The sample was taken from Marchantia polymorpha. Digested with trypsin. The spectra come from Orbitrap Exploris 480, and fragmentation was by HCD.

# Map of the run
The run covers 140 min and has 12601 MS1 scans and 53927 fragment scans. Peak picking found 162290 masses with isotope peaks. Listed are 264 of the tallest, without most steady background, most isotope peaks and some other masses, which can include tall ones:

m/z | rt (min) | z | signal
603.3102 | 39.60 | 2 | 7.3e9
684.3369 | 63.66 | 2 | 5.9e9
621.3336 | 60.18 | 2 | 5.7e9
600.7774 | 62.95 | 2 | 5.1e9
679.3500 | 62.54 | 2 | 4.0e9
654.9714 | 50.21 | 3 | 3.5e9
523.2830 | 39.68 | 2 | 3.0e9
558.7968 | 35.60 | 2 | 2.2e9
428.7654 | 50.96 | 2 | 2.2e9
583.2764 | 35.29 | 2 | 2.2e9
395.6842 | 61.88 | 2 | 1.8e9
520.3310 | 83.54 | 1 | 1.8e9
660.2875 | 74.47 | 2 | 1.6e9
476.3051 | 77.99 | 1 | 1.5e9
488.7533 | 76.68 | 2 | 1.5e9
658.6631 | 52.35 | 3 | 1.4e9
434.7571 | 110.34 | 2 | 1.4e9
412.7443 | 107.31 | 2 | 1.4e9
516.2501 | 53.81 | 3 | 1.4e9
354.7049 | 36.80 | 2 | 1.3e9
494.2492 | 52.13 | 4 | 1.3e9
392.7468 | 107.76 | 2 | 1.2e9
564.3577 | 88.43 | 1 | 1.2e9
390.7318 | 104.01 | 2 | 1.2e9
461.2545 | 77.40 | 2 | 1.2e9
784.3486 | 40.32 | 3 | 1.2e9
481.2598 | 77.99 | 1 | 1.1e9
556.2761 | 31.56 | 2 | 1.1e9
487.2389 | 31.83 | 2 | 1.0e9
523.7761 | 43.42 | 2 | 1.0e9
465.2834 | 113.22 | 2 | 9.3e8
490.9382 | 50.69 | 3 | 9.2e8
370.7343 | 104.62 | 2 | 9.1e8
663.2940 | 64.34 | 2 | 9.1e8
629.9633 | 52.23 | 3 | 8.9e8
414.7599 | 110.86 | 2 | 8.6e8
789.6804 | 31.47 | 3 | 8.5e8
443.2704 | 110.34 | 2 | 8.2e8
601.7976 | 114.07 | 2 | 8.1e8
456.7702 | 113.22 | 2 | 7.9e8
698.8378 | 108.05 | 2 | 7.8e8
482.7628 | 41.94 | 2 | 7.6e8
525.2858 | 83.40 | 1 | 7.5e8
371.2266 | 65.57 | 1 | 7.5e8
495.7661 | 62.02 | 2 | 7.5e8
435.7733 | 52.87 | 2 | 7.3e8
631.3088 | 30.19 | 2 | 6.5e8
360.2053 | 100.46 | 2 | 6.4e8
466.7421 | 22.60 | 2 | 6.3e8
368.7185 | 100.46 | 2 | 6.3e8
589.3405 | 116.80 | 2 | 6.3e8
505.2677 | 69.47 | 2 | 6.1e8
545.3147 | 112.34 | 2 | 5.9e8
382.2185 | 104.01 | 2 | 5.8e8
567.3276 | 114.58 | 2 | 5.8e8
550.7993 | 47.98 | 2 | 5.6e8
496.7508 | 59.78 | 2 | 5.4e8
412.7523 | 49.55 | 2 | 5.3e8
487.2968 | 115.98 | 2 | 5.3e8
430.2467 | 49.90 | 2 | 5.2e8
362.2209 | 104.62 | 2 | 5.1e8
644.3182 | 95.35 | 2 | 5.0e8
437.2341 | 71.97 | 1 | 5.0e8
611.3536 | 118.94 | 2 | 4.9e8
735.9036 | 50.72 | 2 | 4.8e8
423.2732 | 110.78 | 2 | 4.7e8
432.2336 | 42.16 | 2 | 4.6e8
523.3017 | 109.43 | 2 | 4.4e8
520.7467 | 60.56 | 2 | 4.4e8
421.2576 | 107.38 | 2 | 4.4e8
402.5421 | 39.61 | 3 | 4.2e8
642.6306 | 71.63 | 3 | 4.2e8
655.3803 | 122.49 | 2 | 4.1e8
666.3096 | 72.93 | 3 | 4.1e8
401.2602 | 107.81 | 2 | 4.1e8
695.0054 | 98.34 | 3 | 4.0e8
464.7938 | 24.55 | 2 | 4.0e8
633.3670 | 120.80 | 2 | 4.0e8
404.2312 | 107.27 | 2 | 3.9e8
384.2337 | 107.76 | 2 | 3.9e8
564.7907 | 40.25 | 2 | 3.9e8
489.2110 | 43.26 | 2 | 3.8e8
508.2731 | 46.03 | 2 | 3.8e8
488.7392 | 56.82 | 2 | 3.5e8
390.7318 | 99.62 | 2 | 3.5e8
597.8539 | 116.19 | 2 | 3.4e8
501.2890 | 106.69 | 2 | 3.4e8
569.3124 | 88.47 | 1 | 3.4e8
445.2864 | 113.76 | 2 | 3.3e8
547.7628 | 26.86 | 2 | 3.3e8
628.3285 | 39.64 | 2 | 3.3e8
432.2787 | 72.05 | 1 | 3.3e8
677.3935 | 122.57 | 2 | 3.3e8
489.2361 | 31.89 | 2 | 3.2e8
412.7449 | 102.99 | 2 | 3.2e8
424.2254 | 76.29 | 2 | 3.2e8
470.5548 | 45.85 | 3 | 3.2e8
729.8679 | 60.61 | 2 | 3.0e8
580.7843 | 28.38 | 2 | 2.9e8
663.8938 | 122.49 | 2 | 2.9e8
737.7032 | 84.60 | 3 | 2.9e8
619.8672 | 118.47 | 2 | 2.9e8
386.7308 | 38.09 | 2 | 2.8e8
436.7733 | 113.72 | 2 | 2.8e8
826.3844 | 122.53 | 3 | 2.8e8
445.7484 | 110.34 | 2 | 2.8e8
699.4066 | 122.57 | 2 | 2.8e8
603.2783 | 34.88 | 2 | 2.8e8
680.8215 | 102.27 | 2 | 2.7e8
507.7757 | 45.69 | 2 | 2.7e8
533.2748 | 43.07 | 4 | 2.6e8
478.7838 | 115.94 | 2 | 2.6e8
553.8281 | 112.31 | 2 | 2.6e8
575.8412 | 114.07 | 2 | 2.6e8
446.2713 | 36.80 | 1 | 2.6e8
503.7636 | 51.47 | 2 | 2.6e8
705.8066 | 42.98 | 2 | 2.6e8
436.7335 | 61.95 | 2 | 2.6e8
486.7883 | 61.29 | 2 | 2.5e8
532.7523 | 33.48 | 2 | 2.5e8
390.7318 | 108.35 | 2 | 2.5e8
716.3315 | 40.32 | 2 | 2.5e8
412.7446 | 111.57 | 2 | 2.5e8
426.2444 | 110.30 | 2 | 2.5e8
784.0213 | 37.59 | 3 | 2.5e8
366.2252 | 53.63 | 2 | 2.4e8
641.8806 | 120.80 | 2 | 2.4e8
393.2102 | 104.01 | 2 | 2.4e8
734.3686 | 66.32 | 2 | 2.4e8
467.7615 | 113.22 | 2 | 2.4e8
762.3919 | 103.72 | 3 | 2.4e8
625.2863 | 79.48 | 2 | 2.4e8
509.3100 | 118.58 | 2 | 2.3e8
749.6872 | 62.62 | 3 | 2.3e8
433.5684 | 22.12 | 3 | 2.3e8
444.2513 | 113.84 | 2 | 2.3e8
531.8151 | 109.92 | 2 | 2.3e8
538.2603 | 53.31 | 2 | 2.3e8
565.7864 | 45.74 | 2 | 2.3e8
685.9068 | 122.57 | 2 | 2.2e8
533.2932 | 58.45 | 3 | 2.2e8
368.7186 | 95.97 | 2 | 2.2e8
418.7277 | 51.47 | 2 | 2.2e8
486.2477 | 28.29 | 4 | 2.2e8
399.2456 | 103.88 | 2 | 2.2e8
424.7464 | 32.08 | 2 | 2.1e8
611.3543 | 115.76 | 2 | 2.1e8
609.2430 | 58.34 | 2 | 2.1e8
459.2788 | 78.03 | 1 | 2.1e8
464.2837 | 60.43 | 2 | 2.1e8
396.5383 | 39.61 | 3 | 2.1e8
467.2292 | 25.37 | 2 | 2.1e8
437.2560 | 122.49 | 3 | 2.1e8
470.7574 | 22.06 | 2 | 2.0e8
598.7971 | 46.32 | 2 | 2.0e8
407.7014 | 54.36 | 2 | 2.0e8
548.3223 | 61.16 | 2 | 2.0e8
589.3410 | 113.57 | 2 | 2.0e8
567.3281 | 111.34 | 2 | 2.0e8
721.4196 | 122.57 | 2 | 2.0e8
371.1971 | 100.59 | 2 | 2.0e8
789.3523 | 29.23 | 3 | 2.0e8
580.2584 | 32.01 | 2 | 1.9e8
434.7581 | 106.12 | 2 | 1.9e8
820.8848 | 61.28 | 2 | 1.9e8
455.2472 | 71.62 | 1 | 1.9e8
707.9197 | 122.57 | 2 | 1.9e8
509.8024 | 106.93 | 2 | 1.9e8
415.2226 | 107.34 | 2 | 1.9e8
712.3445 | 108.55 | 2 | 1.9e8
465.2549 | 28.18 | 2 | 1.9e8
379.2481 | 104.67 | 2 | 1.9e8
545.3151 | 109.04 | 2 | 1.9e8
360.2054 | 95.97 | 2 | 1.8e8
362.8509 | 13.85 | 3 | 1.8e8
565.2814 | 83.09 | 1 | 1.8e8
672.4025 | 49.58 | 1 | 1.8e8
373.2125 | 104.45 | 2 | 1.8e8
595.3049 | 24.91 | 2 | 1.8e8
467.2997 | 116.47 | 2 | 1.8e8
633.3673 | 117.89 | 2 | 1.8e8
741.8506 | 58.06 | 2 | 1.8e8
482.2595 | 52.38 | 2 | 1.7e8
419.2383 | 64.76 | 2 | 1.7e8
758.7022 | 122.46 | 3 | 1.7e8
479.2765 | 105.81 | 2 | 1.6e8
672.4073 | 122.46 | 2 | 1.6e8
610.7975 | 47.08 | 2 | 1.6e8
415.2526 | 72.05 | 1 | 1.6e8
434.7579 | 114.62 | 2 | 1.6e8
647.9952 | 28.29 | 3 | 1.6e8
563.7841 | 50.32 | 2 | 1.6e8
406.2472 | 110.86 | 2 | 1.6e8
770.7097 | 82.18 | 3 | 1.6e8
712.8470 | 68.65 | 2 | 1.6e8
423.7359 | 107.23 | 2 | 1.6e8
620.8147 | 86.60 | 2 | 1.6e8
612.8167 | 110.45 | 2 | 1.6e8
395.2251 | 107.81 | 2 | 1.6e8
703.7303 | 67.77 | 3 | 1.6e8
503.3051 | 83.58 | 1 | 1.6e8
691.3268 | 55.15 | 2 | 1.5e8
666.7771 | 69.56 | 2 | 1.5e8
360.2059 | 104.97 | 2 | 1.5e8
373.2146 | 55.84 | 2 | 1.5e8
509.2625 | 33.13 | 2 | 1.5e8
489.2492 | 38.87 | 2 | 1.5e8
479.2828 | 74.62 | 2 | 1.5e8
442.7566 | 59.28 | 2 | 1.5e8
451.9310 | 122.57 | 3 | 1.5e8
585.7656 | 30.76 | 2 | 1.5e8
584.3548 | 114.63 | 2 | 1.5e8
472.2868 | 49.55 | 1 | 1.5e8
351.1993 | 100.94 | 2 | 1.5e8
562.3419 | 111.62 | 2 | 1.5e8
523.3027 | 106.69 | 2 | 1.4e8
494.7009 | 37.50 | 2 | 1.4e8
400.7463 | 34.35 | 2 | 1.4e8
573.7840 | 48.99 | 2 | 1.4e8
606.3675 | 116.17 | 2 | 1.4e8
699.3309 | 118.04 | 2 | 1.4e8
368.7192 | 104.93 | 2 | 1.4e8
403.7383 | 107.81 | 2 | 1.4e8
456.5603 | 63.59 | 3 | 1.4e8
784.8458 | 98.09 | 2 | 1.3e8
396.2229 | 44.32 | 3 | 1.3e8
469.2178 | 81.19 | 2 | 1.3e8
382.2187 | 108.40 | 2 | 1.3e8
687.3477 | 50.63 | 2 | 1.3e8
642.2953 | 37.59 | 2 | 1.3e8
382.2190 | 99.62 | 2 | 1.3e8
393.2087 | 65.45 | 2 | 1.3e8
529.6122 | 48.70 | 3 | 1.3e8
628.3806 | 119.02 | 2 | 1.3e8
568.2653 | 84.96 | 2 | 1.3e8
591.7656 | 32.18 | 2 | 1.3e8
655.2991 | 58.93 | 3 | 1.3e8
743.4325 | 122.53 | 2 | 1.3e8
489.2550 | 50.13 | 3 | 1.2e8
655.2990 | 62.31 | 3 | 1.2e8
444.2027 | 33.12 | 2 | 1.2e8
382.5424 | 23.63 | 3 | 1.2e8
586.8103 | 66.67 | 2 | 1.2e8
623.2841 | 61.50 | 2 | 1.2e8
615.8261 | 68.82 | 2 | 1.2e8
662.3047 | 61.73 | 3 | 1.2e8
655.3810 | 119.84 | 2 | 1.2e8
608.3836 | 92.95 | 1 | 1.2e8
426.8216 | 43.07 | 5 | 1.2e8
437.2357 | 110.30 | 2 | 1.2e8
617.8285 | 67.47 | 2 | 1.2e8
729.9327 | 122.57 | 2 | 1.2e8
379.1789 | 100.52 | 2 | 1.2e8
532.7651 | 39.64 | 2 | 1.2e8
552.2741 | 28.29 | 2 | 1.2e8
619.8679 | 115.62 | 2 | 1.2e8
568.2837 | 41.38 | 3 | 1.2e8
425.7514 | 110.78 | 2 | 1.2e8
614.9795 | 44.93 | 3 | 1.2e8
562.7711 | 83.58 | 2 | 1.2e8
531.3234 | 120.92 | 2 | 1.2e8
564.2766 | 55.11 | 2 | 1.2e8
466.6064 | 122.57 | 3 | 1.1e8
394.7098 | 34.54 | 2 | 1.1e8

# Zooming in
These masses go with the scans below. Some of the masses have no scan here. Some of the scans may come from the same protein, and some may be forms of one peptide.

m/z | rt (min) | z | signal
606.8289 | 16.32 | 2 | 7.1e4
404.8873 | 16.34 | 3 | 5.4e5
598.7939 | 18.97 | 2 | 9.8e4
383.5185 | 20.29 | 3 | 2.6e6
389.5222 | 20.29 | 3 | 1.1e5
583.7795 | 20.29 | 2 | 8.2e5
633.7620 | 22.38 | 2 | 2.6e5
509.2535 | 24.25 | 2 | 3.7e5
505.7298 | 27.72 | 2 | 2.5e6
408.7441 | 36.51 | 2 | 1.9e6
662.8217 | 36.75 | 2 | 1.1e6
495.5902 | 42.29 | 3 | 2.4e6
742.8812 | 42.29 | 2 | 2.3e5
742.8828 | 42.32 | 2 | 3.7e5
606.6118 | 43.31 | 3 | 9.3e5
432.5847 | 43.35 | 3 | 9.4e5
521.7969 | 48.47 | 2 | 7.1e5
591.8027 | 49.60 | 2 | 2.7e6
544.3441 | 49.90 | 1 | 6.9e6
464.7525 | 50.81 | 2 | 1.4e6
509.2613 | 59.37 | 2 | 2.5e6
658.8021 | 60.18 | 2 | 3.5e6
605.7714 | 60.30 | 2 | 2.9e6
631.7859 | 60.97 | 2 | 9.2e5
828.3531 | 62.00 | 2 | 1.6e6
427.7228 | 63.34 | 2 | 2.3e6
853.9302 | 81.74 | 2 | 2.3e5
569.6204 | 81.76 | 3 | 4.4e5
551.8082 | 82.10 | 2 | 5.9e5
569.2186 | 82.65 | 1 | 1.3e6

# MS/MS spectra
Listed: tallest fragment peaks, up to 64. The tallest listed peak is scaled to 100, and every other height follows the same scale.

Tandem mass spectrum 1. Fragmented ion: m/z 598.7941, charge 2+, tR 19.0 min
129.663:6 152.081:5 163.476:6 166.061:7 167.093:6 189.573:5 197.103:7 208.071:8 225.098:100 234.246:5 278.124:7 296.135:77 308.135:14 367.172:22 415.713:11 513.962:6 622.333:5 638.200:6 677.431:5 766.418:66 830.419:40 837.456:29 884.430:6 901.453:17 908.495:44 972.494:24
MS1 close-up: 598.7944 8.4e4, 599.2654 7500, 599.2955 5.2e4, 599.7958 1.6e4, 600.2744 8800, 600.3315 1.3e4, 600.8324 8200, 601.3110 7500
Fragment annotation:
197.103  a2
225.098  b2
278.124  b3-H2O
296.135  b3
367.172  b4
415.713  y7++
766.418  y7-CH4SO
830.419  y7
837.456  y8-CH4SO
884.430  y8-NH3
901.453  y8
908.495  y9-CH4SO
972.494  y9
Best hit: SHAAPPM[Oxidation]VSQR
Confidence: medium
Source protein: TOG domain-containing protein (Mp_3g24000, A0AAF6B465), if the peptide is right

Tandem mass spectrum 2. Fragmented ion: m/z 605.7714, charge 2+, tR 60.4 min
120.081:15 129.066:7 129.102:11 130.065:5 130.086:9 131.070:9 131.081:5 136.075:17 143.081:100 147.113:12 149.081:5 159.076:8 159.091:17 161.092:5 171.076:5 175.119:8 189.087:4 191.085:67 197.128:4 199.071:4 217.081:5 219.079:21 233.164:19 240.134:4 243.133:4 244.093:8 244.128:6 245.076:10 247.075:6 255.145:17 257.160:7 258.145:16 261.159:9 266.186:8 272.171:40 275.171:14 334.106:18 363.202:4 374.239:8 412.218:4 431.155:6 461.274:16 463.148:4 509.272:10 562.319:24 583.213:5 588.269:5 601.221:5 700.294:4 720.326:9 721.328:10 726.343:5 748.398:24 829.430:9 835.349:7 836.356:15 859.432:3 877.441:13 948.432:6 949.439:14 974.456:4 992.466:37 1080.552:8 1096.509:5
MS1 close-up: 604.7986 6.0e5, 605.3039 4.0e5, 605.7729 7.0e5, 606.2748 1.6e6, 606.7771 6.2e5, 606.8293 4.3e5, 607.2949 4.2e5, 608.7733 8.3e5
Fragment annotation:
129.102  y1-H2O
130.086  y1-NH3
147.113  y1
159.091  immonium W
191.085  a2
219.079  b2
257.160  y2-H2O
258.145  y2-NH3
275.171  y2
334.106  b3
374.239  y3
431.155  DEW internal
461.274  y4
463.148  b4
562.319  y5
748.398  y6
859.432  y7-H2O
877.441  y7
974.456  y8-H2O
992.466  y8
Best hit: SMDEWTSVQK
Confidence: high
Source protein: TOG domain-containing protein (Mp_3g24000, A0AAF6B465)

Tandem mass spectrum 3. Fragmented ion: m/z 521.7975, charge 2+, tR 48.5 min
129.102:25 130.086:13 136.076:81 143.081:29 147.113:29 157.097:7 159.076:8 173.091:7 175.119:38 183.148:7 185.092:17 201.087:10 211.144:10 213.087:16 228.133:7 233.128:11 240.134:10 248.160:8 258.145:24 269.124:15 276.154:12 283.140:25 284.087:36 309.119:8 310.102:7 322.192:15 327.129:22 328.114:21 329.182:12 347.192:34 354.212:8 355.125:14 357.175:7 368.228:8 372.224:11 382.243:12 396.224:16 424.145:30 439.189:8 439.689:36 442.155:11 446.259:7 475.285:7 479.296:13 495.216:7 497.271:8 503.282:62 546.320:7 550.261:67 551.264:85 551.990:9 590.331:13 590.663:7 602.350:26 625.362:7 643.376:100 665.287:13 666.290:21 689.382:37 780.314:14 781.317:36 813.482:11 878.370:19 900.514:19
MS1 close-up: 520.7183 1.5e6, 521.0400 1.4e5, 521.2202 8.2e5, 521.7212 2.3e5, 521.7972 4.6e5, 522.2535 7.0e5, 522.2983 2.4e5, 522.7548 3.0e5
Fragment annotation:
129.102  y1-H2O
130.086  y1-NH3
143.081  b2
147.113  y1
240.134  SGL-H2O internal
248.160  y2
258.145  SGL internal
269.124  b4-H2O
283.140  PAN internal
322.192  y6++
329.182  NLT internal
396.224  LPAN internal
475.285  y4
497.271  b6
546.320  y5
625.362  y6-H2O
643.376  y6
813.482  y8
900.514  y9
Best hit: AASGLPANLTK
Confidence: high
Source protein: Uncharacterized protein (AXG93_1962s1060, A0A176WDU3)

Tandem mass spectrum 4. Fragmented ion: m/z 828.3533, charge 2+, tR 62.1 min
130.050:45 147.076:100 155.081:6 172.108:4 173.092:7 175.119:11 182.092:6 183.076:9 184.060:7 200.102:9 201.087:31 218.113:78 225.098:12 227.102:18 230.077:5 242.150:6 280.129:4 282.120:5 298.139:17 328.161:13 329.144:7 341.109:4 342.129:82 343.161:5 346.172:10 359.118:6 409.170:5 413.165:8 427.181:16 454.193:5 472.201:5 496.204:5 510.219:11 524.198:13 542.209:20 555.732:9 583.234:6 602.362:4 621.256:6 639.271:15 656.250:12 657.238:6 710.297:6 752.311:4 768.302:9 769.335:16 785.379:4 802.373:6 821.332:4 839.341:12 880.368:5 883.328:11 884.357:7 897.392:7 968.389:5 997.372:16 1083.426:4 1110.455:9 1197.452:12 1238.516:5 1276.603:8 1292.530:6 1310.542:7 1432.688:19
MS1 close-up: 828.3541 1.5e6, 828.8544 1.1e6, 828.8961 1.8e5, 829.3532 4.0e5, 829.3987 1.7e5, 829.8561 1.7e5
Fragment annotation:
130.050  y1-NH3
147.076  y1
173.092  a2
183.076  b2-H2O
200.102  y2-H2O
201.087  b2
218.113  y2
227.102  PE internal
230.077  DN internal
242.150  LQ internal
280.129  b3-H2O
298.139  b3
328.161  y3-H2O
329.144  y3-NH3
341.109  EDN-H2O internal
342.129  PED internal
343.161  DNL internal
346.172  y3
359.118  EDN internal
409.170  b4-H2O
413.165  APED internal
427.181  b4
472.201  EDNL internal
510.219  PEDPA internal
524.198  b5-H2O
542.209  b5
621.256  b6-H2O
656.250  PAEEDN internal
710.297  b7
821.332  b8-H2O
839.341  b8
968.389  b9
1197.452  b11
1292.530  b12-H2O
1310.542  b12
Best hit: EAPEDPAEEDNLQAQ
Confidence: high
Source protein: TOG domain-containing protein (Mp_3g24000, A0AAF6B465)

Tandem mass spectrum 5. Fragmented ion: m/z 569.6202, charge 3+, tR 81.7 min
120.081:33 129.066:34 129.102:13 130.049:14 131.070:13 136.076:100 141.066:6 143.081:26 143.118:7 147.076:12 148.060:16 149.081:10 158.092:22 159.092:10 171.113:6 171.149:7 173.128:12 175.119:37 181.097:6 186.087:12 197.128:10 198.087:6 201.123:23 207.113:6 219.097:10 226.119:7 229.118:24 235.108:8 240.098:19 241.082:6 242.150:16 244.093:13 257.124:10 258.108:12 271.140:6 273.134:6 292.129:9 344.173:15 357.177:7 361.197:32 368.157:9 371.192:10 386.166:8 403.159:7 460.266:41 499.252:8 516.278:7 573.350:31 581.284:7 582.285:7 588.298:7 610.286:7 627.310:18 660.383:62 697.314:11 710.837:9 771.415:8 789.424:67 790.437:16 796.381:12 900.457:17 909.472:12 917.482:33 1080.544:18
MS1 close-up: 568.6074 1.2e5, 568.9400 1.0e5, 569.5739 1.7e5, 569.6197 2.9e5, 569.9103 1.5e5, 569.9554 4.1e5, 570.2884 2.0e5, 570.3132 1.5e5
Fragment annotation:
136.076  immonium Y
143.081  b2
143.118  AV-CO internal
158.092  y1-NH3
159.092  immonium W
171.113  AV internal
173.128  SL-CO internal
175.119  y1
201.123  SL internal
229.118  VE internal
240.098  EQ-H2O internal
242.150  b3
257.124  QQ internal
258.108  EQ internal
292.129  QY internal
344.173  y2-NH3
357.177  VEQ internal
361.197  y2
368.157  EQQ-H2O internal
371.192  b4
386.166  EQQ internal
460.266  y3
499.252  b5
573.350  y4
610.286  b6-NH3
627.310  b6
660.383  y5
771.415  y6-H2O
789.424  y6
900.457  y7-NH3
917.482  y7
1080.544  y8
Best hit: AAVEQQYQESLVWR
Confidence: high
Source protein: TOG domain-containing protein (Mp_3g24000, A0AAF6B465)

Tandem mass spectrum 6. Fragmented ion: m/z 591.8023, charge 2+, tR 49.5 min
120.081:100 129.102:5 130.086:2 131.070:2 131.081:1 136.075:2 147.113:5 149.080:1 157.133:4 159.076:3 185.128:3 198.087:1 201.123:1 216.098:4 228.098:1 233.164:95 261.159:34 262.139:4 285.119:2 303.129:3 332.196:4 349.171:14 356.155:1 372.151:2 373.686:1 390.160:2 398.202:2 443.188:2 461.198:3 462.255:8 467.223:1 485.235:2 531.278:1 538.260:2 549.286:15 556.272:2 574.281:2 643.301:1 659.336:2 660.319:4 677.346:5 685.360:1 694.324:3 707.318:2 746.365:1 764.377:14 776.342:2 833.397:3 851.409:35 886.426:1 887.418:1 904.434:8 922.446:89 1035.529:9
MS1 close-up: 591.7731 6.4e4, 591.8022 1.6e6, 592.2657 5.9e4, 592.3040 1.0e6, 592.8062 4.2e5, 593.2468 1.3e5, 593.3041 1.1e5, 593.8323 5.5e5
Fragment annotation:
120.081  immonium F
129.102  y1-H2O
130.086  y1-NH3
131.081  AS-CO internal
147.113  y1
157.133  LA-CO internal
159.076  AS internal
185.128  LA internal
198.087  SQ-H2O internal
201.123  SL internal
216.098  SQ internal
233.164  a2
261.159  b2
262.139  y2
285.119  SSQ-H2O internal
303.129  SSQ internal
332.196  b3
349.171  y3
373.686  y7-H2O++
390.160  SSQS internal
462.255  y4
531.278  y5-H2O
549.286  y5
659.336  y6-H2O
660.319  y6-NH3
677.346  y6
746.365  y7-H2O
764.377  y7
833.397  y8-H2O
851.409  y8
904.434  b9-NH3
922.446  y9
1035.529  y10
Best hit: FLASSQSLSDK
Confidence: high
Source protein: TOG domain-containing protein (Mp_3g24000, A0AAF6B465)

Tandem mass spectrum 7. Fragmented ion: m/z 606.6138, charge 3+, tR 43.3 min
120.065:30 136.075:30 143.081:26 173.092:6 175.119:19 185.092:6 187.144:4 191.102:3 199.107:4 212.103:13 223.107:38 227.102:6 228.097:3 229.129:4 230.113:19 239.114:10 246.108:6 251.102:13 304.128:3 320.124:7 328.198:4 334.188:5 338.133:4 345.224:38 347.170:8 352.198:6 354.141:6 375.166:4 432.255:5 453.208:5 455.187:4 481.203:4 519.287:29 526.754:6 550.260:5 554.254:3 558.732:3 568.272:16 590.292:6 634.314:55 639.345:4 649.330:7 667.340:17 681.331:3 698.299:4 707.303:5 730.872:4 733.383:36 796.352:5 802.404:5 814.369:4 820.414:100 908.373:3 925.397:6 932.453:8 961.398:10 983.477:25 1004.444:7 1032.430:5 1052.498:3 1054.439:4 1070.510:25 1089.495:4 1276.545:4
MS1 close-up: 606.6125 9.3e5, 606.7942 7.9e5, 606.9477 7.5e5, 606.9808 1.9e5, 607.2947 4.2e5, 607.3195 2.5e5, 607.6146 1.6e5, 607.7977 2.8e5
Fragment annotation:
120.065  y1
136.075  immonium Y
173.092  y2-H2O
187.144  a2
191.102  y2
334.188  b3-H2O
352.198  b3
354.141  HTD internal
453.208  HTDV internal
455.187  THTD internal
550.260  b5-H2O
568.272  b5
639.345  a6
649.330  b6-H2O
667.340  b6
681.331  y6
796.352  y7
814.369  b14++
908.373  y8-NH3
925.397  y8
1054.439  y9
Best hit: LTHTDVPEEDRYGNAT
Confidence: high
Source protein: Activator of Hsp90 ATPase AHSA1-like N-terminal domain-containing protein (AXG93_4022s1090, A0A176VZB0)

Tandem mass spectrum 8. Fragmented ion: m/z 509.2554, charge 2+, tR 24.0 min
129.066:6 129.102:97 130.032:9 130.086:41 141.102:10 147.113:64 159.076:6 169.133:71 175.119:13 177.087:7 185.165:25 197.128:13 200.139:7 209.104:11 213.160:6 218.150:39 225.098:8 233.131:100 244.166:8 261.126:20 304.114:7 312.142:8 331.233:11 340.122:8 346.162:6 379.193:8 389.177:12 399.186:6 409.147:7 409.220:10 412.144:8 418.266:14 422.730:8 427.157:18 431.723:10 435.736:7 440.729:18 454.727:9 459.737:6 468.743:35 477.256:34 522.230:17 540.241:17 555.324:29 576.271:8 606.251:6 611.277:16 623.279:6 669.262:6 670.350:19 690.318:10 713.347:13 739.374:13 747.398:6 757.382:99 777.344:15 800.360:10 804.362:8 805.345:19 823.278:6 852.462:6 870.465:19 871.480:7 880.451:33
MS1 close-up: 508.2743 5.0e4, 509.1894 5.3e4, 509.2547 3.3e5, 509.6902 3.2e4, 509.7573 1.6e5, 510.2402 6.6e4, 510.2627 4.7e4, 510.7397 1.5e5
Fragment annotation:
129.102  y1-H2O
130.086  y1-NH3
147.113  y1
197.128  b2-CH4SO
200.139  y2-H2O
218.150  y2
225.098  HS internal
233.131  a2
261.126  b2
331.233  y3
340.122  SDH internal
379.193  y7++
399.186  b4-CH4SO
409.220  HSLA internal
418.266  y4
427.157  SDHS internal
435.736  y8++
477.256  precursor-CH4SO++
555.324  y5
623.279  b6-CH4SO
669.262  b6-H2O
670.350  y6
739.374  y7-H2O
757.382  y7
800.360  b7
852.462  y8-H2O
870.465  y8
Best hit: M[Oxidation]LSDHSLAK
Confidence: high
Source protein: Uncharacterized protein (AXG93_793s1010, A0A176W265)

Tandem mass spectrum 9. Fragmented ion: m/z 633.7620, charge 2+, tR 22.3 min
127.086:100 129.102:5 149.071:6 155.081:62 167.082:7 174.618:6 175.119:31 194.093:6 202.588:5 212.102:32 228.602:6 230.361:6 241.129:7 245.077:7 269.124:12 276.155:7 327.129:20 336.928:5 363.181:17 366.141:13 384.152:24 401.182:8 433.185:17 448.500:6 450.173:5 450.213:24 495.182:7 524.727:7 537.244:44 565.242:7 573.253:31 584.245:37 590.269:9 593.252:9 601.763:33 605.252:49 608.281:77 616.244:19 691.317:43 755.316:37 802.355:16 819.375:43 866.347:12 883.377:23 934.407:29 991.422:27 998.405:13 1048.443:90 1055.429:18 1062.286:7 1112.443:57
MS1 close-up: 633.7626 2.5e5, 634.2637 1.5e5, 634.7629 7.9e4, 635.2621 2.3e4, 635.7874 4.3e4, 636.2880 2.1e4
Fragment annotation:
127.086  a2
155.081  b2
175.119  y1
194.093  b3-H2O
212.102  b3
241.129  a4
269.124  b4
327.129  PGGD internal
363.181  y3
366.141  b5-H2O
384.152  b5
433.185  y4-NH3
450.213  y4
495.182  b6-NH3
537.244  y5
573.253  y12-CH4SO++
590.269  y6-H2O
601.763  precursor-CH4SO++
605.252  y12++
608.281  y6
691.317  y7-CH4SO
755.316  y7
819.375  y8-CH4SO
866.347  y8-NH3
883.377  y8
934.407  y9-CH4SO
991.422  y10-CH4SO
998.405  y9
1048.443  y11-CH4SO
1055.429  y10
1112.443  y11
Best hit: GPGGDQM[Oxidation]ASSGMR
Confidence: high
Source protein: TOG domain-containing protein (Mp_3g24000, A0AAF6B465)

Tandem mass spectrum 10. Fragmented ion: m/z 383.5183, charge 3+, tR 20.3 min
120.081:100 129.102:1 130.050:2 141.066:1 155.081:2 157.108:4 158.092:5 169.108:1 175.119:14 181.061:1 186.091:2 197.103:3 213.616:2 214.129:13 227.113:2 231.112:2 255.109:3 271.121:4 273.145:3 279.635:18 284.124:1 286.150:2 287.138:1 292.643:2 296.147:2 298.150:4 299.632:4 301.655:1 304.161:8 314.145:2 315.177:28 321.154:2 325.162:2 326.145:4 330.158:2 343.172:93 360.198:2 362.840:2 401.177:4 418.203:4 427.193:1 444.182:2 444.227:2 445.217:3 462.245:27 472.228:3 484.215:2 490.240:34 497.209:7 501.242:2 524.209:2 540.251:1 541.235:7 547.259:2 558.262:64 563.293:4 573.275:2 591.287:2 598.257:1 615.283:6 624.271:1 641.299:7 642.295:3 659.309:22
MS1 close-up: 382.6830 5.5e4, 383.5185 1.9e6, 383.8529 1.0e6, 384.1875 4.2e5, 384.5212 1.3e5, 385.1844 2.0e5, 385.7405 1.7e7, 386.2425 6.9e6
Fragment annotation:
120.081  immonium F
141.066  GT[Dehydrated] internal
157.108  y1-H2O
158.092  y1-NH3
175.119  y1
197.103  b2-NH3
214.129  b2
255.109  GT[Dehydrated]N internal
271.121  y5-NH3++
279.635  y5++
286.150  y2-H2O
287.138  y2-NH3
296.147  b5++
304.161  y2
315.177  a3
321.154  y6-H2O++
325.162  b3-H2O
326.145  b3-NH3
330.158  y6++
343.172  b3
401.177  y3-NH3
418.203  y3
462.245  a4
472.228  b4-H2O
484.215  y4-NH3
490.240  b4
501.242  y4
540.251  y5-H2O
541.235  y5-NH3
558.262  y5
563.293  a5
573.275  b5-H2O
591.287  b5
641.299  y6-H2O
659.309  y6
Best hit: RGEFTGT[Dehydrated]NER
Confidence: fairly high
Source protein: TOG domain-containing protein (Mp_3g24000, A0AAF6B465)

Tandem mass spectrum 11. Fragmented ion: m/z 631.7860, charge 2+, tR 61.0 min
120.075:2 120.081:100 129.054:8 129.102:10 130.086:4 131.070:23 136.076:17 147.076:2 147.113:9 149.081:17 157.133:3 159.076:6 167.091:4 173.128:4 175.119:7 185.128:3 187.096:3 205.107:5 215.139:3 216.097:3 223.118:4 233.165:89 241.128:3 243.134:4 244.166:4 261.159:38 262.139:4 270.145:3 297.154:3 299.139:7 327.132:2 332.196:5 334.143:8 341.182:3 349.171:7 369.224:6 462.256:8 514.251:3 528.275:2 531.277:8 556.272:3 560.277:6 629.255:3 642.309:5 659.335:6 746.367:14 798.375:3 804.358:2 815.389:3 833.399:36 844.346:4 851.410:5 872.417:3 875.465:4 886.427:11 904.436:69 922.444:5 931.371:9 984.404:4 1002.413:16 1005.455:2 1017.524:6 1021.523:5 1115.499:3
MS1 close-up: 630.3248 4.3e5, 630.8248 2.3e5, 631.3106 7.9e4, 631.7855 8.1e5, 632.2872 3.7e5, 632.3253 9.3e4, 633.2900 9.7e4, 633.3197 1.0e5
Relative to scan 6, the neutral mass is about 79.97 Da heavier. Shared peaks include that scan's b2, b3, y1, y2, y3 and y4. Moved by the same mass: that scan's y5 to 629.255, y7 to 844.346, y8 to 931.371, y9 to 1002.413, y10 to 1115.499.
Fragment annotation:
120.081  immonium F
129.102  y1-H2O
130.086  y1-NH3
147.113  y1
157.133  LA-CO internal
159.076  AS internal
185.128  LA internal
216.097  SQ internal
233.165  a2
261.159  b2
262.139  y2
332.196  b3
349.171  y3
462.256  y4
531.277  y5-H3PO4
629.255  y5
659.335  y6-H3PO4
746.367  y7-H3PO4
833.399  y8-H3PO4
844.346  y7
904.436  y9-H3PO4
931.371  y8
984.404  b9-NH3
1002.413  y9
1017.524  y10-H3PO4
1115.499  y10
Best hit: FLASSQS[Phospho]LSDK
Confidence: high
Source protein: TOG domain-containing protein (Mp_3g24000, A0AAF6B465)

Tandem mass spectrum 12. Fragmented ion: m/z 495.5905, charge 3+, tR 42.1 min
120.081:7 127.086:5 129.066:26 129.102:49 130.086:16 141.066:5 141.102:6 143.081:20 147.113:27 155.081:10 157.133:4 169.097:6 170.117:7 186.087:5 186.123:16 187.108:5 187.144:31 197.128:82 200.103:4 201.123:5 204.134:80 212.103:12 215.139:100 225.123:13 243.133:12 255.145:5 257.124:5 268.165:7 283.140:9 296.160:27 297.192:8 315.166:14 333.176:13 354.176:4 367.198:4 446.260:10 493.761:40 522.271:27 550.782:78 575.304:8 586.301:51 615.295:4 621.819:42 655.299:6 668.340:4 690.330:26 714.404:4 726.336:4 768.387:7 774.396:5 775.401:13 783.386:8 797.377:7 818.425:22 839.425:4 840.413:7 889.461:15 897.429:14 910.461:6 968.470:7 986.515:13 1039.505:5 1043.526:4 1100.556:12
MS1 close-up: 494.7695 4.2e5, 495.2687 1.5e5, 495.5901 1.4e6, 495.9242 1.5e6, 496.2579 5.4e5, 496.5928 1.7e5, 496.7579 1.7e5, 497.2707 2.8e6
Fragment annotation:
127.086  GP-CO internal
129.066  AG internal
129.102  y1-H2O
130.086  y1-NH3
141.102  PA-CO internal
143.081  AA internal
147.113  y1
155.081  GP internal
169.097  PA internal
186.087  AGG internal
186.123  y2-H2O
187.108  y2-NH3
200.103  AAG internal
204.134  y2
212.103  GGP internal
215.139  a2
225.123  b2-H2O
243.133  b2
257.124  AAGG internal
283.140  AGGP internal
296.160  b3-H2O
297.192  PAK internal
315.166  y3-H2O
333.176  y3
367.198  b4-H2O
446.260  y4
493.761  y9++
522.271  y10++
550.782  y11++
575.304  y5
586.301  y12++
621.819  y13++
690.330  y6
818.425  y7
889.461  y8
910.461  b10
986.515  y9
1039.505  b11
1043.526  y10
1100.556  y11
Best hit: EIAAGGPAKDELEGK
Confidence: high
Source protein: Activator of Hsp90 ATPase AHSA1-like N-terminal domain-containing protein (AXG93_4022s1090, A0A176VZB0)

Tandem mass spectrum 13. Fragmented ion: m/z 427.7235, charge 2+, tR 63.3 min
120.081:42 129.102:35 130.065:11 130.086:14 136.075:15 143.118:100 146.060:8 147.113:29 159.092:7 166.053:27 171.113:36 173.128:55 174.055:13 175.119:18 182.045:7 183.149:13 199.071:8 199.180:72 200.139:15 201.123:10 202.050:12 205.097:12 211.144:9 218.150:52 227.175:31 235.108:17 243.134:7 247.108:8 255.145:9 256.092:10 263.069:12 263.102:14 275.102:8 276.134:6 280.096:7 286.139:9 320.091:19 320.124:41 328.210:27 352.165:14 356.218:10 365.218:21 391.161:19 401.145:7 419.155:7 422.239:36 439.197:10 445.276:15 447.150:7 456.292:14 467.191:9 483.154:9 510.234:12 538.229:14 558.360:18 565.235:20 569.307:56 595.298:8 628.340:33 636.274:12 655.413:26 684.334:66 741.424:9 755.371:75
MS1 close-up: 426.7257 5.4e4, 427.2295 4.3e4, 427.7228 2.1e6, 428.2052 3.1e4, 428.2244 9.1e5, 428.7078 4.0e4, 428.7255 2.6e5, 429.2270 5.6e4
Fragment annotation:
120.081  immonium F
129.102  y1-H2O
130.086  y1-NH3
143.118  a2
147.113  y1
171.113  b2
200.139  y2-H2O
201.123  y2-NH3
218.150  y2
276.134  GFA internal
286.139  b3
320.124  DFG internal
352.165  FGF internal
365.218  y3
391.161  ADFG internal
422.239  y4
467.191  DFGF internal
569.307  y5
684.334  y6
755.371  y7
Best hit: VADFGFAK
Confidence: high
Source protein: Protein kinase domain-containing protein (AXG93_3857s1110, A0A176W4D7)

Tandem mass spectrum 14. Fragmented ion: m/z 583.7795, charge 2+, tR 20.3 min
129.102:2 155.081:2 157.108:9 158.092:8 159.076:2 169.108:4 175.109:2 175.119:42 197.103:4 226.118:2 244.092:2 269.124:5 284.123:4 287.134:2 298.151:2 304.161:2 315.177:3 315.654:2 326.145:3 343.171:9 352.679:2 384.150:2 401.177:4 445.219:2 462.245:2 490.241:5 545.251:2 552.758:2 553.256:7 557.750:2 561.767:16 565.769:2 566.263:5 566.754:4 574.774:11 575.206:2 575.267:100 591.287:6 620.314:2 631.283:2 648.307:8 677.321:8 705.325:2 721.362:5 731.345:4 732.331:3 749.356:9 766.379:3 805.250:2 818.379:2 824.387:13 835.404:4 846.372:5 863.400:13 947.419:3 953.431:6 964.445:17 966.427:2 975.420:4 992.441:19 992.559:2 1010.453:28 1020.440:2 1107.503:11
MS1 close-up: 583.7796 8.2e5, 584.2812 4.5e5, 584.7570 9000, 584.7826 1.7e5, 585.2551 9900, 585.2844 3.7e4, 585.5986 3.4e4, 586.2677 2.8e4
Against scan 10, the neutral mass is about 18.01 Da heavier. The peaks in common include scan 10's b3, b4, b5, y1 and y2. Shifted by that mass: that scan's y6 to 677.321.
Fragment annotation:
157.108  y1-H2O
158.092  y1-NH3
159.076  TG internal
175.119  y1
197.103  b2-NH3
244.092  NE internal
287.134  y2-NH3
304.161  y2
315.177  a3
315.654  b6-H2O++
326.145  b3-NH3
343.171  b3
401.177  y3-NH3
462.245  a4
490.241  b4
574.774  precursor-H2O++
575.267  precursor-NH3++
591.287  b5
620.314  a6
631.283  b6-NH3
648.307  b6
677.321  y6
721.362  a7
731.345  b7-H2O
732.331  b7-NH3
749.356  b7
824.387  y7
835.404  a8
846.372  b8-NH3
863.400  b8
953.431  y8
964.445  a9
975.420  b9-NH3
992.441  b9
1010.453  y9
Best hit: RGEFTGTNER
Confidence: high
Source protein: TOG domain-containing protein (Mp_3g24000, A0AAF6B465)

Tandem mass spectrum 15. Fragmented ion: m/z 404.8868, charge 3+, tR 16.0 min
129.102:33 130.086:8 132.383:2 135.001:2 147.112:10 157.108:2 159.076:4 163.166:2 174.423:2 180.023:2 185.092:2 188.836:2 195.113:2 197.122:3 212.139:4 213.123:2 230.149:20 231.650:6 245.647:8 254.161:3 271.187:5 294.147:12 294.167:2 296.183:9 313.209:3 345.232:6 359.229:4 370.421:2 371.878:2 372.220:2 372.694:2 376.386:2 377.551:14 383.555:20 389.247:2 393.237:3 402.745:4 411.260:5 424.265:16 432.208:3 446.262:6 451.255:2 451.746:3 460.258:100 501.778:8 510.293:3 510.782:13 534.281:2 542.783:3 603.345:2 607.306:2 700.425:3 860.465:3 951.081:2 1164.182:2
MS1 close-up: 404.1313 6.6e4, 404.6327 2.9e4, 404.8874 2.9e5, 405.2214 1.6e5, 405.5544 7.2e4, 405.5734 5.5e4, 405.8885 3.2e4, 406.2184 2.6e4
Fragment annotation:
129.102  y1-H2O
130.086  y1-NH3
147.112  y1
157.108  b2++
195.113  PP internal
197.122  b3-NH3++
230.149  y2-CH4SO
245.647  b4-NH3++
254.161  b4++
294.147  y2
296.183  b2-NH3
313.209  b2
359.229  b6++
383.555  precursor-CH4SO+++
393.237  b3-NH3
402.745  b7++
432.208  y4-CH4SO
451.255  b8-H2O++
451.746  b8-NH3++
460.258  b8++
607.306  PPPLSD internal
700.425  b6-NH3
Best hit: RRPPPLSDM[Oxidation]K
Confidence: high
Source protein: TOG domain-containing protein (Mp_3g24000, A0AAF6B465)

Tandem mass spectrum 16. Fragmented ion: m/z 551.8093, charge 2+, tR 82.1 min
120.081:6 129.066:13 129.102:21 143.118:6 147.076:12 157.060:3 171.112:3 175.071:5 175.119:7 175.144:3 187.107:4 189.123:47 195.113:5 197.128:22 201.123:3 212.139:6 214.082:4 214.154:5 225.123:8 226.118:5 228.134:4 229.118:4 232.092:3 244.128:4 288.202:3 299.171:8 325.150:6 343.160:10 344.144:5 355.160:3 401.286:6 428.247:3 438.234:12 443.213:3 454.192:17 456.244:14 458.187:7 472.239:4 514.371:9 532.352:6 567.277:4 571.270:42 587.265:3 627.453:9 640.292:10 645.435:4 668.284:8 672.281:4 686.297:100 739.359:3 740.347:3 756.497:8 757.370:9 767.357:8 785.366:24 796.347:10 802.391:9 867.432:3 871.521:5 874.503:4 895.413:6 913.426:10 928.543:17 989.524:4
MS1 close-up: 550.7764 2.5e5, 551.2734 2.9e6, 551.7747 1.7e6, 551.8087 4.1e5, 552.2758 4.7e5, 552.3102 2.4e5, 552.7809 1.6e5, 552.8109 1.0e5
Fragment annotation:
147.076  a2
157.060  b2-H2O
175.071  b2
175.119  y1
214.082  b3-H2O
232.092  b3
288.202  y2
401.286  y3
514.371  y4
627.453  y5
756.497  y6
871.521  y7
928.543  y8
Best hit: SSGDELLLIR
Confidence: fairly high
Source protein: TOG domain-containing protein (Mp_3g24000, A0AAF6B465)

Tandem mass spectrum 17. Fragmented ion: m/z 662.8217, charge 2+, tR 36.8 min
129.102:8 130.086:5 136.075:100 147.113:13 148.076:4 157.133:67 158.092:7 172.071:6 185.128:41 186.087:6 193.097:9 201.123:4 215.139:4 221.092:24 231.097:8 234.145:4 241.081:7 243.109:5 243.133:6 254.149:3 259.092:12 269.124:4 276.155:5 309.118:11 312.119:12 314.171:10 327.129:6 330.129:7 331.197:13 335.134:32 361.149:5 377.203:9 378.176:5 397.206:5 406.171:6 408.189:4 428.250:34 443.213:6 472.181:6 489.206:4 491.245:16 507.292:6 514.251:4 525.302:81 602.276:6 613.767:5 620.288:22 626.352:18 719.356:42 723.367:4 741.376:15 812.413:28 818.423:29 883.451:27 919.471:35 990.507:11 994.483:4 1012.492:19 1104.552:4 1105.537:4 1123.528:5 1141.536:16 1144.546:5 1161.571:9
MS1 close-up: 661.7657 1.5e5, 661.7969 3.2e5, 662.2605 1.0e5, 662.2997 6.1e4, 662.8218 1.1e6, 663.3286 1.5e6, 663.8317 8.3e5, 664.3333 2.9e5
Fragment annotation:
129.102  y1-H2O
130.086  y1-NH3
136.075  immonium Y
147.113  y1
158.092  NA-CO internal
172.071  GN internal
186.087  NA internal
193.097  a2
201.123  TV internal
221.092  b2
231.097  TE internal
243.109  GNA internal
276.155  y2
335.134  b3
377.203  y3
378.176  a4
406.171  b4
489.206  b5-H2O
491.245  y4
602.276  y5-H2O
620.288  y5
719.356  y6
818.423  y7
919.471  y8
990.507  y9
1104.552  y10
1144.546  y11-NH3
1161.571  y11
Best hit: YGNATVVENTEK
Confidence: high
Source protein: Activator of Hsp90 ATPase AHSA1-like N-terminal domain-containing protein (AXG93_4022s1090, A0A176VZB0)

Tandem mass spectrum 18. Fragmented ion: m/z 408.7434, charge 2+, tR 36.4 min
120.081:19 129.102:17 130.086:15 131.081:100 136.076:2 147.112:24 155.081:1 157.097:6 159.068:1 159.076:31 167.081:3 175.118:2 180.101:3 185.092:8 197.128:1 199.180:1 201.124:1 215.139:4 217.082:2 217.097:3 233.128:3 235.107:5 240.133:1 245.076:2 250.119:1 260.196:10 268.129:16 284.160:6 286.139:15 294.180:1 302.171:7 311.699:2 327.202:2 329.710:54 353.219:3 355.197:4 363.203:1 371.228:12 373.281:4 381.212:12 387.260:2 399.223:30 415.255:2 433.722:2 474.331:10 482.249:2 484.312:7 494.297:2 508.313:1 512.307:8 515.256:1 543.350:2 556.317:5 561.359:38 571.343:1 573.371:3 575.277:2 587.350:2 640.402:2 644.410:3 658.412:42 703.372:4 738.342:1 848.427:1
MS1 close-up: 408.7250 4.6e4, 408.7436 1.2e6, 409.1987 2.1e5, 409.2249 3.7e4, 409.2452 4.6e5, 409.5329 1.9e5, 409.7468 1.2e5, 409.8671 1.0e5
Fragment annotation:
129.102  y1-H2O
130.086  y1-NH3
131.081  a2
147.112  y1
157.097  PS-CO internal
159.076  b2
167.081  PS-H2O internal
185.092  PS internal
197.128  TL-H2O internal
215.139  TL internal
260.196  y2
268.129  PST-H2O internal
284.160  STL-H2O internal
286.139  PST internal
302.171  STL internal
329.710  y6++
373.281  y3
399.223  PSTL internal
415.255  STLI internal
474.331  y4
512.307  PSTLI internal
543.350  y5-H2O
561.359  y5
640.402  y6-H2O
658.412  y6
Best hit: SAPSTLIK
Confidence: high
Source protein: Uncharacterized protein (AXG93_1962s1060, A0A176WDU3)

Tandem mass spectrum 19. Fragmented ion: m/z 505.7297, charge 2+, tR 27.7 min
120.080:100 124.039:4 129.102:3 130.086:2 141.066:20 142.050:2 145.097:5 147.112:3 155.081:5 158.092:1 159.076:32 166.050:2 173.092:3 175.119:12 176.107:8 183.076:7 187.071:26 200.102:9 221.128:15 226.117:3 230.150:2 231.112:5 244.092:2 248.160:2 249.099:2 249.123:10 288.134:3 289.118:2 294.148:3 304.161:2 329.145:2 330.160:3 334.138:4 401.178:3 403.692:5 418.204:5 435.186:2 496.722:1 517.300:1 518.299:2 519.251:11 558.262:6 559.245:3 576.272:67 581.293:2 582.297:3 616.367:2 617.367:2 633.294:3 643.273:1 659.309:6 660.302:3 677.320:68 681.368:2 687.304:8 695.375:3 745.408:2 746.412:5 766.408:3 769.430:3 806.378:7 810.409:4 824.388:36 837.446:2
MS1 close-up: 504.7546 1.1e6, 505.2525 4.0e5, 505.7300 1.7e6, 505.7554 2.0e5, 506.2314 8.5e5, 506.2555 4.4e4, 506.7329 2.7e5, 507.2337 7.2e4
Relative to scan 14, this peptide measures about 156.10 Da lighter. Shared peaks include scan 14's y1, y2, y6 and y7. Moved by the same mass: scan 14's b3 to 187.071 (b2 here), b4 to 334.138 (b3 here), b5 to 435.186 (b4 here).
Fragment annotation:
120.080  immonium F
158.092  y1-NH3
159.076  a2
175.119  y1
187.071  b2
221.128  FT-CO internal
231.112  FT-H2O internal
244.092  NE internal
249.123  FT internal
304.161  y2
330.160  y6-H2O++
334.138  b3
401.178  y3-NH3
403.692  y7-H2O++
418.204  y3
435.186  b4
496.722  precursor-H2O++
519.251  y4
558.262  y5-H2O
559.245  y5-NH3
576.272  y5
659.309  y6-H2O
677.320  y6
806.378  y7-H2O
824.388  y7
Best hit: GEFTGTNER
Confidence: high
Source protein: TOG domain-containing protein (Mp_3g24000, A0AAF6B465)

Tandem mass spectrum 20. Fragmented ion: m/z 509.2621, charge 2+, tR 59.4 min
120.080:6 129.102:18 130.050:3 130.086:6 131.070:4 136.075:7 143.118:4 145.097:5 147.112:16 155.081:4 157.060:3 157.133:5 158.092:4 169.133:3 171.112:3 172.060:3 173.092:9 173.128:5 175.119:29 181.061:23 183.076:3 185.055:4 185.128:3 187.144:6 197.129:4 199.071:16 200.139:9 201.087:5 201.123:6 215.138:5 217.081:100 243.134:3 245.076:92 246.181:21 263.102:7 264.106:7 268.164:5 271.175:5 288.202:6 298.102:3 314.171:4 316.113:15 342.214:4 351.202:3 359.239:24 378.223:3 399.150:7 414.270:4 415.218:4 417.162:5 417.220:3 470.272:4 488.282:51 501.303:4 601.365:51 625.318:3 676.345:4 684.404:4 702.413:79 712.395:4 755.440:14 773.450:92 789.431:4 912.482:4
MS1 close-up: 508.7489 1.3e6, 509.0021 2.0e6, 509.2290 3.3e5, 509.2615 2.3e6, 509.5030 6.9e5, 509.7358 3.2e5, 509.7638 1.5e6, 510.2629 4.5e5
Fragment annotation:
145.097  AT-CO internal
155.081  AT-H2O internal
157.133  AI-CO internal
158.092  y1-NH3
173.092  AT internal
175.119  y1
183.076  EA-H2O internal
185.128  AI internal
187.144  TL-CO internal
197.129  TL-H2O internal
201.087  EA internal
215.138  TL internal
217.081  a2
243.134  LE internal
245.076  b2
271.175  y2-NH3
288.202  y2
298.102  b3-H2O
314.171  LEA internal
316.113  b3
342.214  y3-NH3
359.239  y3
378.223  y7-H2O++
399.150  b4-H2O
415.218  EATL internal
417.162  b4
470.272  y4-H2O
488.282  y4
601.365  y5
684.404  y6-H2O
702.413  y6
755.440  y7-H2O
773.450  y7
Best hit: DEATLEAIR
Confidence: high
Source protein: TOG domain-containing protein (Mp_3g24000, A0AAF6B465)

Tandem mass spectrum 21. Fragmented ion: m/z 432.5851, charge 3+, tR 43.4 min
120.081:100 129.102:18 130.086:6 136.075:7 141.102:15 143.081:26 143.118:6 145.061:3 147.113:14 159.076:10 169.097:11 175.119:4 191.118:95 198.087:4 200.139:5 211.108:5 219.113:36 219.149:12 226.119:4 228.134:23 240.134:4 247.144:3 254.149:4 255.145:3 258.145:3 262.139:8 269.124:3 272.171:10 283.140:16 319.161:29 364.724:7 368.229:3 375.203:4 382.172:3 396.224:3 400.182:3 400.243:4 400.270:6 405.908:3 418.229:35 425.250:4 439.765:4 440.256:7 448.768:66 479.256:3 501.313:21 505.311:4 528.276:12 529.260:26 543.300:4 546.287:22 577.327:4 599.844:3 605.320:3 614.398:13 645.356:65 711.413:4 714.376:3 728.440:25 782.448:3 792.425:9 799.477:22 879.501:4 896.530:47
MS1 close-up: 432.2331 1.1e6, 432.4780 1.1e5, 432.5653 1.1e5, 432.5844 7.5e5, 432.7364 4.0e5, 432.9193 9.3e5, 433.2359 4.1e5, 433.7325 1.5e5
Compared with scan 3, this peptide measures about 253.15 Da heavier. Recurring here: scan 3's b2. Moved by the same mass: that scan's y1 to 400.270 (y3 here), y2 to 501.313 (y4 here), y4 to 728.440 (y6 here), y5 to 799.477 (y7 here), y6 to 896.530 (y8 here).
Fragment annotation:
143.081  b2
175.119  y1
240.134  SGL-H2O internal
255.145  y2-NH3
258.145  SGL internal
269.124  b4-H2O
272.171  y2
283.140  PAN internal
364.724  y6++
396.224  LPAN internal
400.243  y7++
400.270  y3
439.765  y8-H2O++
440.256  y8-NH3++
448.768  y8++
479.256  b6-H2O
501.313  y4
505.311  y9++
614.398  y5
711.413  y6-NH3
728.440  y6
782.448  y7-NH3
799.477  y7
879.501  y8-NH3
896.530  y8
Best hit: AASGLPANLTKPR
Confidence: high
Source protein: Uncharacterized protein (AXG93_1962s1060, A0A176WDU3)

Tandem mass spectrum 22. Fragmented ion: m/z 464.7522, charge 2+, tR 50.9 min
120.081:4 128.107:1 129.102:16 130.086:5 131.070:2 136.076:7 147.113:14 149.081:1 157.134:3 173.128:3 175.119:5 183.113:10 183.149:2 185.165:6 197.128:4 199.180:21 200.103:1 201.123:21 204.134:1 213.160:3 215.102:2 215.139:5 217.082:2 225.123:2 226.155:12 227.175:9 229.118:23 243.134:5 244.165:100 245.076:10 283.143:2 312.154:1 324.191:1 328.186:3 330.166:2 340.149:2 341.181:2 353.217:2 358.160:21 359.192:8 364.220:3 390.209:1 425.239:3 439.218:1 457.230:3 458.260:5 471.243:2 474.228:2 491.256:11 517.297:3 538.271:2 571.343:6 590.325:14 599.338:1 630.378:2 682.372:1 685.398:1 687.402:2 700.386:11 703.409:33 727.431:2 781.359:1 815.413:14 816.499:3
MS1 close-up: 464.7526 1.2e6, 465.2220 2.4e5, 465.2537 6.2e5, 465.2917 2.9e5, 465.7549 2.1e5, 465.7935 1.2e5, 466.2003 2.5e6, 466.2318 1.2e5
Fragment annotation:
129.102  y1-H2O
130.086  y1-NH3
147.113  y1
185.165  LV-CO internal
201.123  a2
213.160  LV internal
215.102  VD internal
215.139  EL-CO internal
217.082  DE-CO internal
225.123  EL-H2O internal
226.155  y2-H2O
229.118  b2
243.134  EL internal
244.165  y2
245.076  DE internal
312.154  VDP internal
328.186  LVD internal
330.166  a3
340.149  b3-H2O
341.181  y3-H2O
358.160  b3
359.192  y3
425.239  LVDP internal
457.230  DELV internal
458.260  y4
471.243  b4
571.343  y5
682.372  y6-H2O
700.386  y6
815.413  y7
Best hit: LDELVDPK
Confidence: high
Source protein: Protein kinase domain-containing protein (AXG93_3857s1110, A0A176W4D7)

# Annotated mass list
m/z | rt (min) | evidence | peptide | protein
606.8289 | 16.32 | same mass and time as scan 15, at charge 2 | RRPPPLSDM[Oxidation]K | TOG domain-containing protein (A0AAF6B465)
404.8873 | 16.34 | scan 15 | RRPPPLSDM[Oxidation]K | TOG domain-containing protein (A0AAF6B465)
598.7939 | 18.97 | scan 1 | SHAAPPM[Oxidation]VSQR (uncertain) | TOG domain-containing protein (A0AAF6B465), if the peptide is right
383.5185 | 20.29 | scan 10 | RGEFTGT[Dehydrated]NER | TOG domain-containing protein (A0AAF6B465)
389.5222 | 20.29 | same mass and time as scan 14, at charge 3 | RGEFTGTNER | TOG domain-containing protein (A0AAF6B465)
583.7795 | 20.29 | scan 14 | RGEFTGTNER | TOG domain-containing protein (A0AAF6B465)
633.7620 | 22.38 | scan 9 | GPGGDQM[Oxidation]ASSGMR | TOG domain-containing protein (A0AAF6B465)
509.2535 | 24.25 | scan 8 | M[Oxidation]LSDHSLAK | Uncharacterized protein (A0A176W265)
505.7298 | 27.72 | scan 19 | GEFTGTNER | TOG domain-containing protein (A0AAF6B465)
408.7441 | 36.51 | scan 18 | SAPSTLIK | Uncharacterized protein (A0A176WDU3)
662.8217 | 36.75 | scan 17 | YGNATVVENTEK | Activator of Hsp90 ATPase AHSA1-like N-terminal domain-containing protein (A0A176VZB0)
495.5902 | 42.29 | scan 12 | EIAAGGPAKDELEGK | Activator of Hsp90 ATPase AHSA1-like N-terminal domain-containing protein (A0A176VZB0)
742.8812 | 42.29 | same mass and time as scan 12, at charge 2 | EIAAGGPAKDELEGK | Activator of Hsp90 ATPase AHSA1-like N-terminal domain-containing protein (A0A176VZB0)
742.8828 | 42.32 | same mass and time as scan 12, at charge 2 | EIAAGGPAKDELEGK | Activator of Hsp90 ATPase AHSA1-like N-terminal domain-containing protein (A0A176VZB0)
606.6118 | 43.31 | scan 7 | LTHTDVPEEDRYGNAT | Activator of Hsp90 ATPase AHSA1-like N-terminal domain-containing protein (A0A176VZB0)
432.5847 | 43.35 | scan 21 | AASGLPANLTKPR | Uncharacterized protein (A0A176WDU3)
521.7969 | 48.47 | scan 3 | AASGLPANLTK | Uncharacterized protein (A0A176WDU3)
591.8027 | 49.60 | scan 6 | FLASSQSLSDK | TOG domain-containing protein (A0AAF6B465)
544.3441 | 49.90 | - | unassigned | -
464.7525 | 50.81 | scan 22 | LDELVDPK | Protein kinase domain-containing protein (A0A176W4D7)
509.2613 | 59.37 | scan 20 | DEATLEAIR | TOG domain-containing protein (A0AAF6B465)
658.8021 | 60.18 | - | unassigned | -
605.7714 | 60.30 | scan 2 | SMDEWTSVQK | TOG domain-containing protein (A0AAF6B465)
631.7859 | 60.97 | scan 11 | FLASSQS[Phospho]LSDK | TOG domain-containing protein (A0AAF6B465)
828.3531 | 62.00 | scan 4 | EAPEDPAEEDNLQAQ | TOG domain-containing protein (A0AAF6B465)
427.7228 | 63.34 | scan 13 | VADFGFAK | Protein kinase domain-containing protein (A0A176W4D7)
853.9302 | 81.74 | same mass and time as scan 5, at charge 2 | AAVEQQYQESLVWR | TOG domain-containing protein (A0AAF6B465)
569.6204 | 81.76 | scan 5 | AAVEQQYQESLVWR | TOG domain-containing protein (A0AAF6B465)
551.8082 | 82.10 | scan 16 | SSGDELLLIR | TOG domain-containing protein (A0AAF6B465)
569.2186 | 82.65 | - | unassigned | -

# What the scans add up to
- Scans 2, 4, 5, 6, 9, 10, 11, 14, 15, 16, 19 and 20: 10 peptides of TOG domain-containing protein (Mp_3g24000, A0AAF6B465). These scans cover residues 371-380, 408-422, 452-475, 547-556, 629-639, 655-667, 761-769 and 831-840 of its 942 residues. Scan 1 may belong here too.
- Scans 3, 18 and 21: 3 peptides of Uncharacterized protein (AXG93_1962s1060, A0A176WDU3). These scans cover residues 122-129 and 131-143 of its 176 residues.
- Scans 7, 12 and 17: 3 peptides of Activator of Hsp90 ATPase AHSA1-like N-terminal domain-containing protein (AXG93_4022s1090, A0A176VZB0). These scans cover residues 162-176 and 310-332 of its 350 residues.
- Scans 13 and 22: 2 peptides of Protein kinase domain-containing protein (AXG93_3857s1110, A0A176W4D7). These scans cover residues 205-212 and 289-296 of its 413 residues.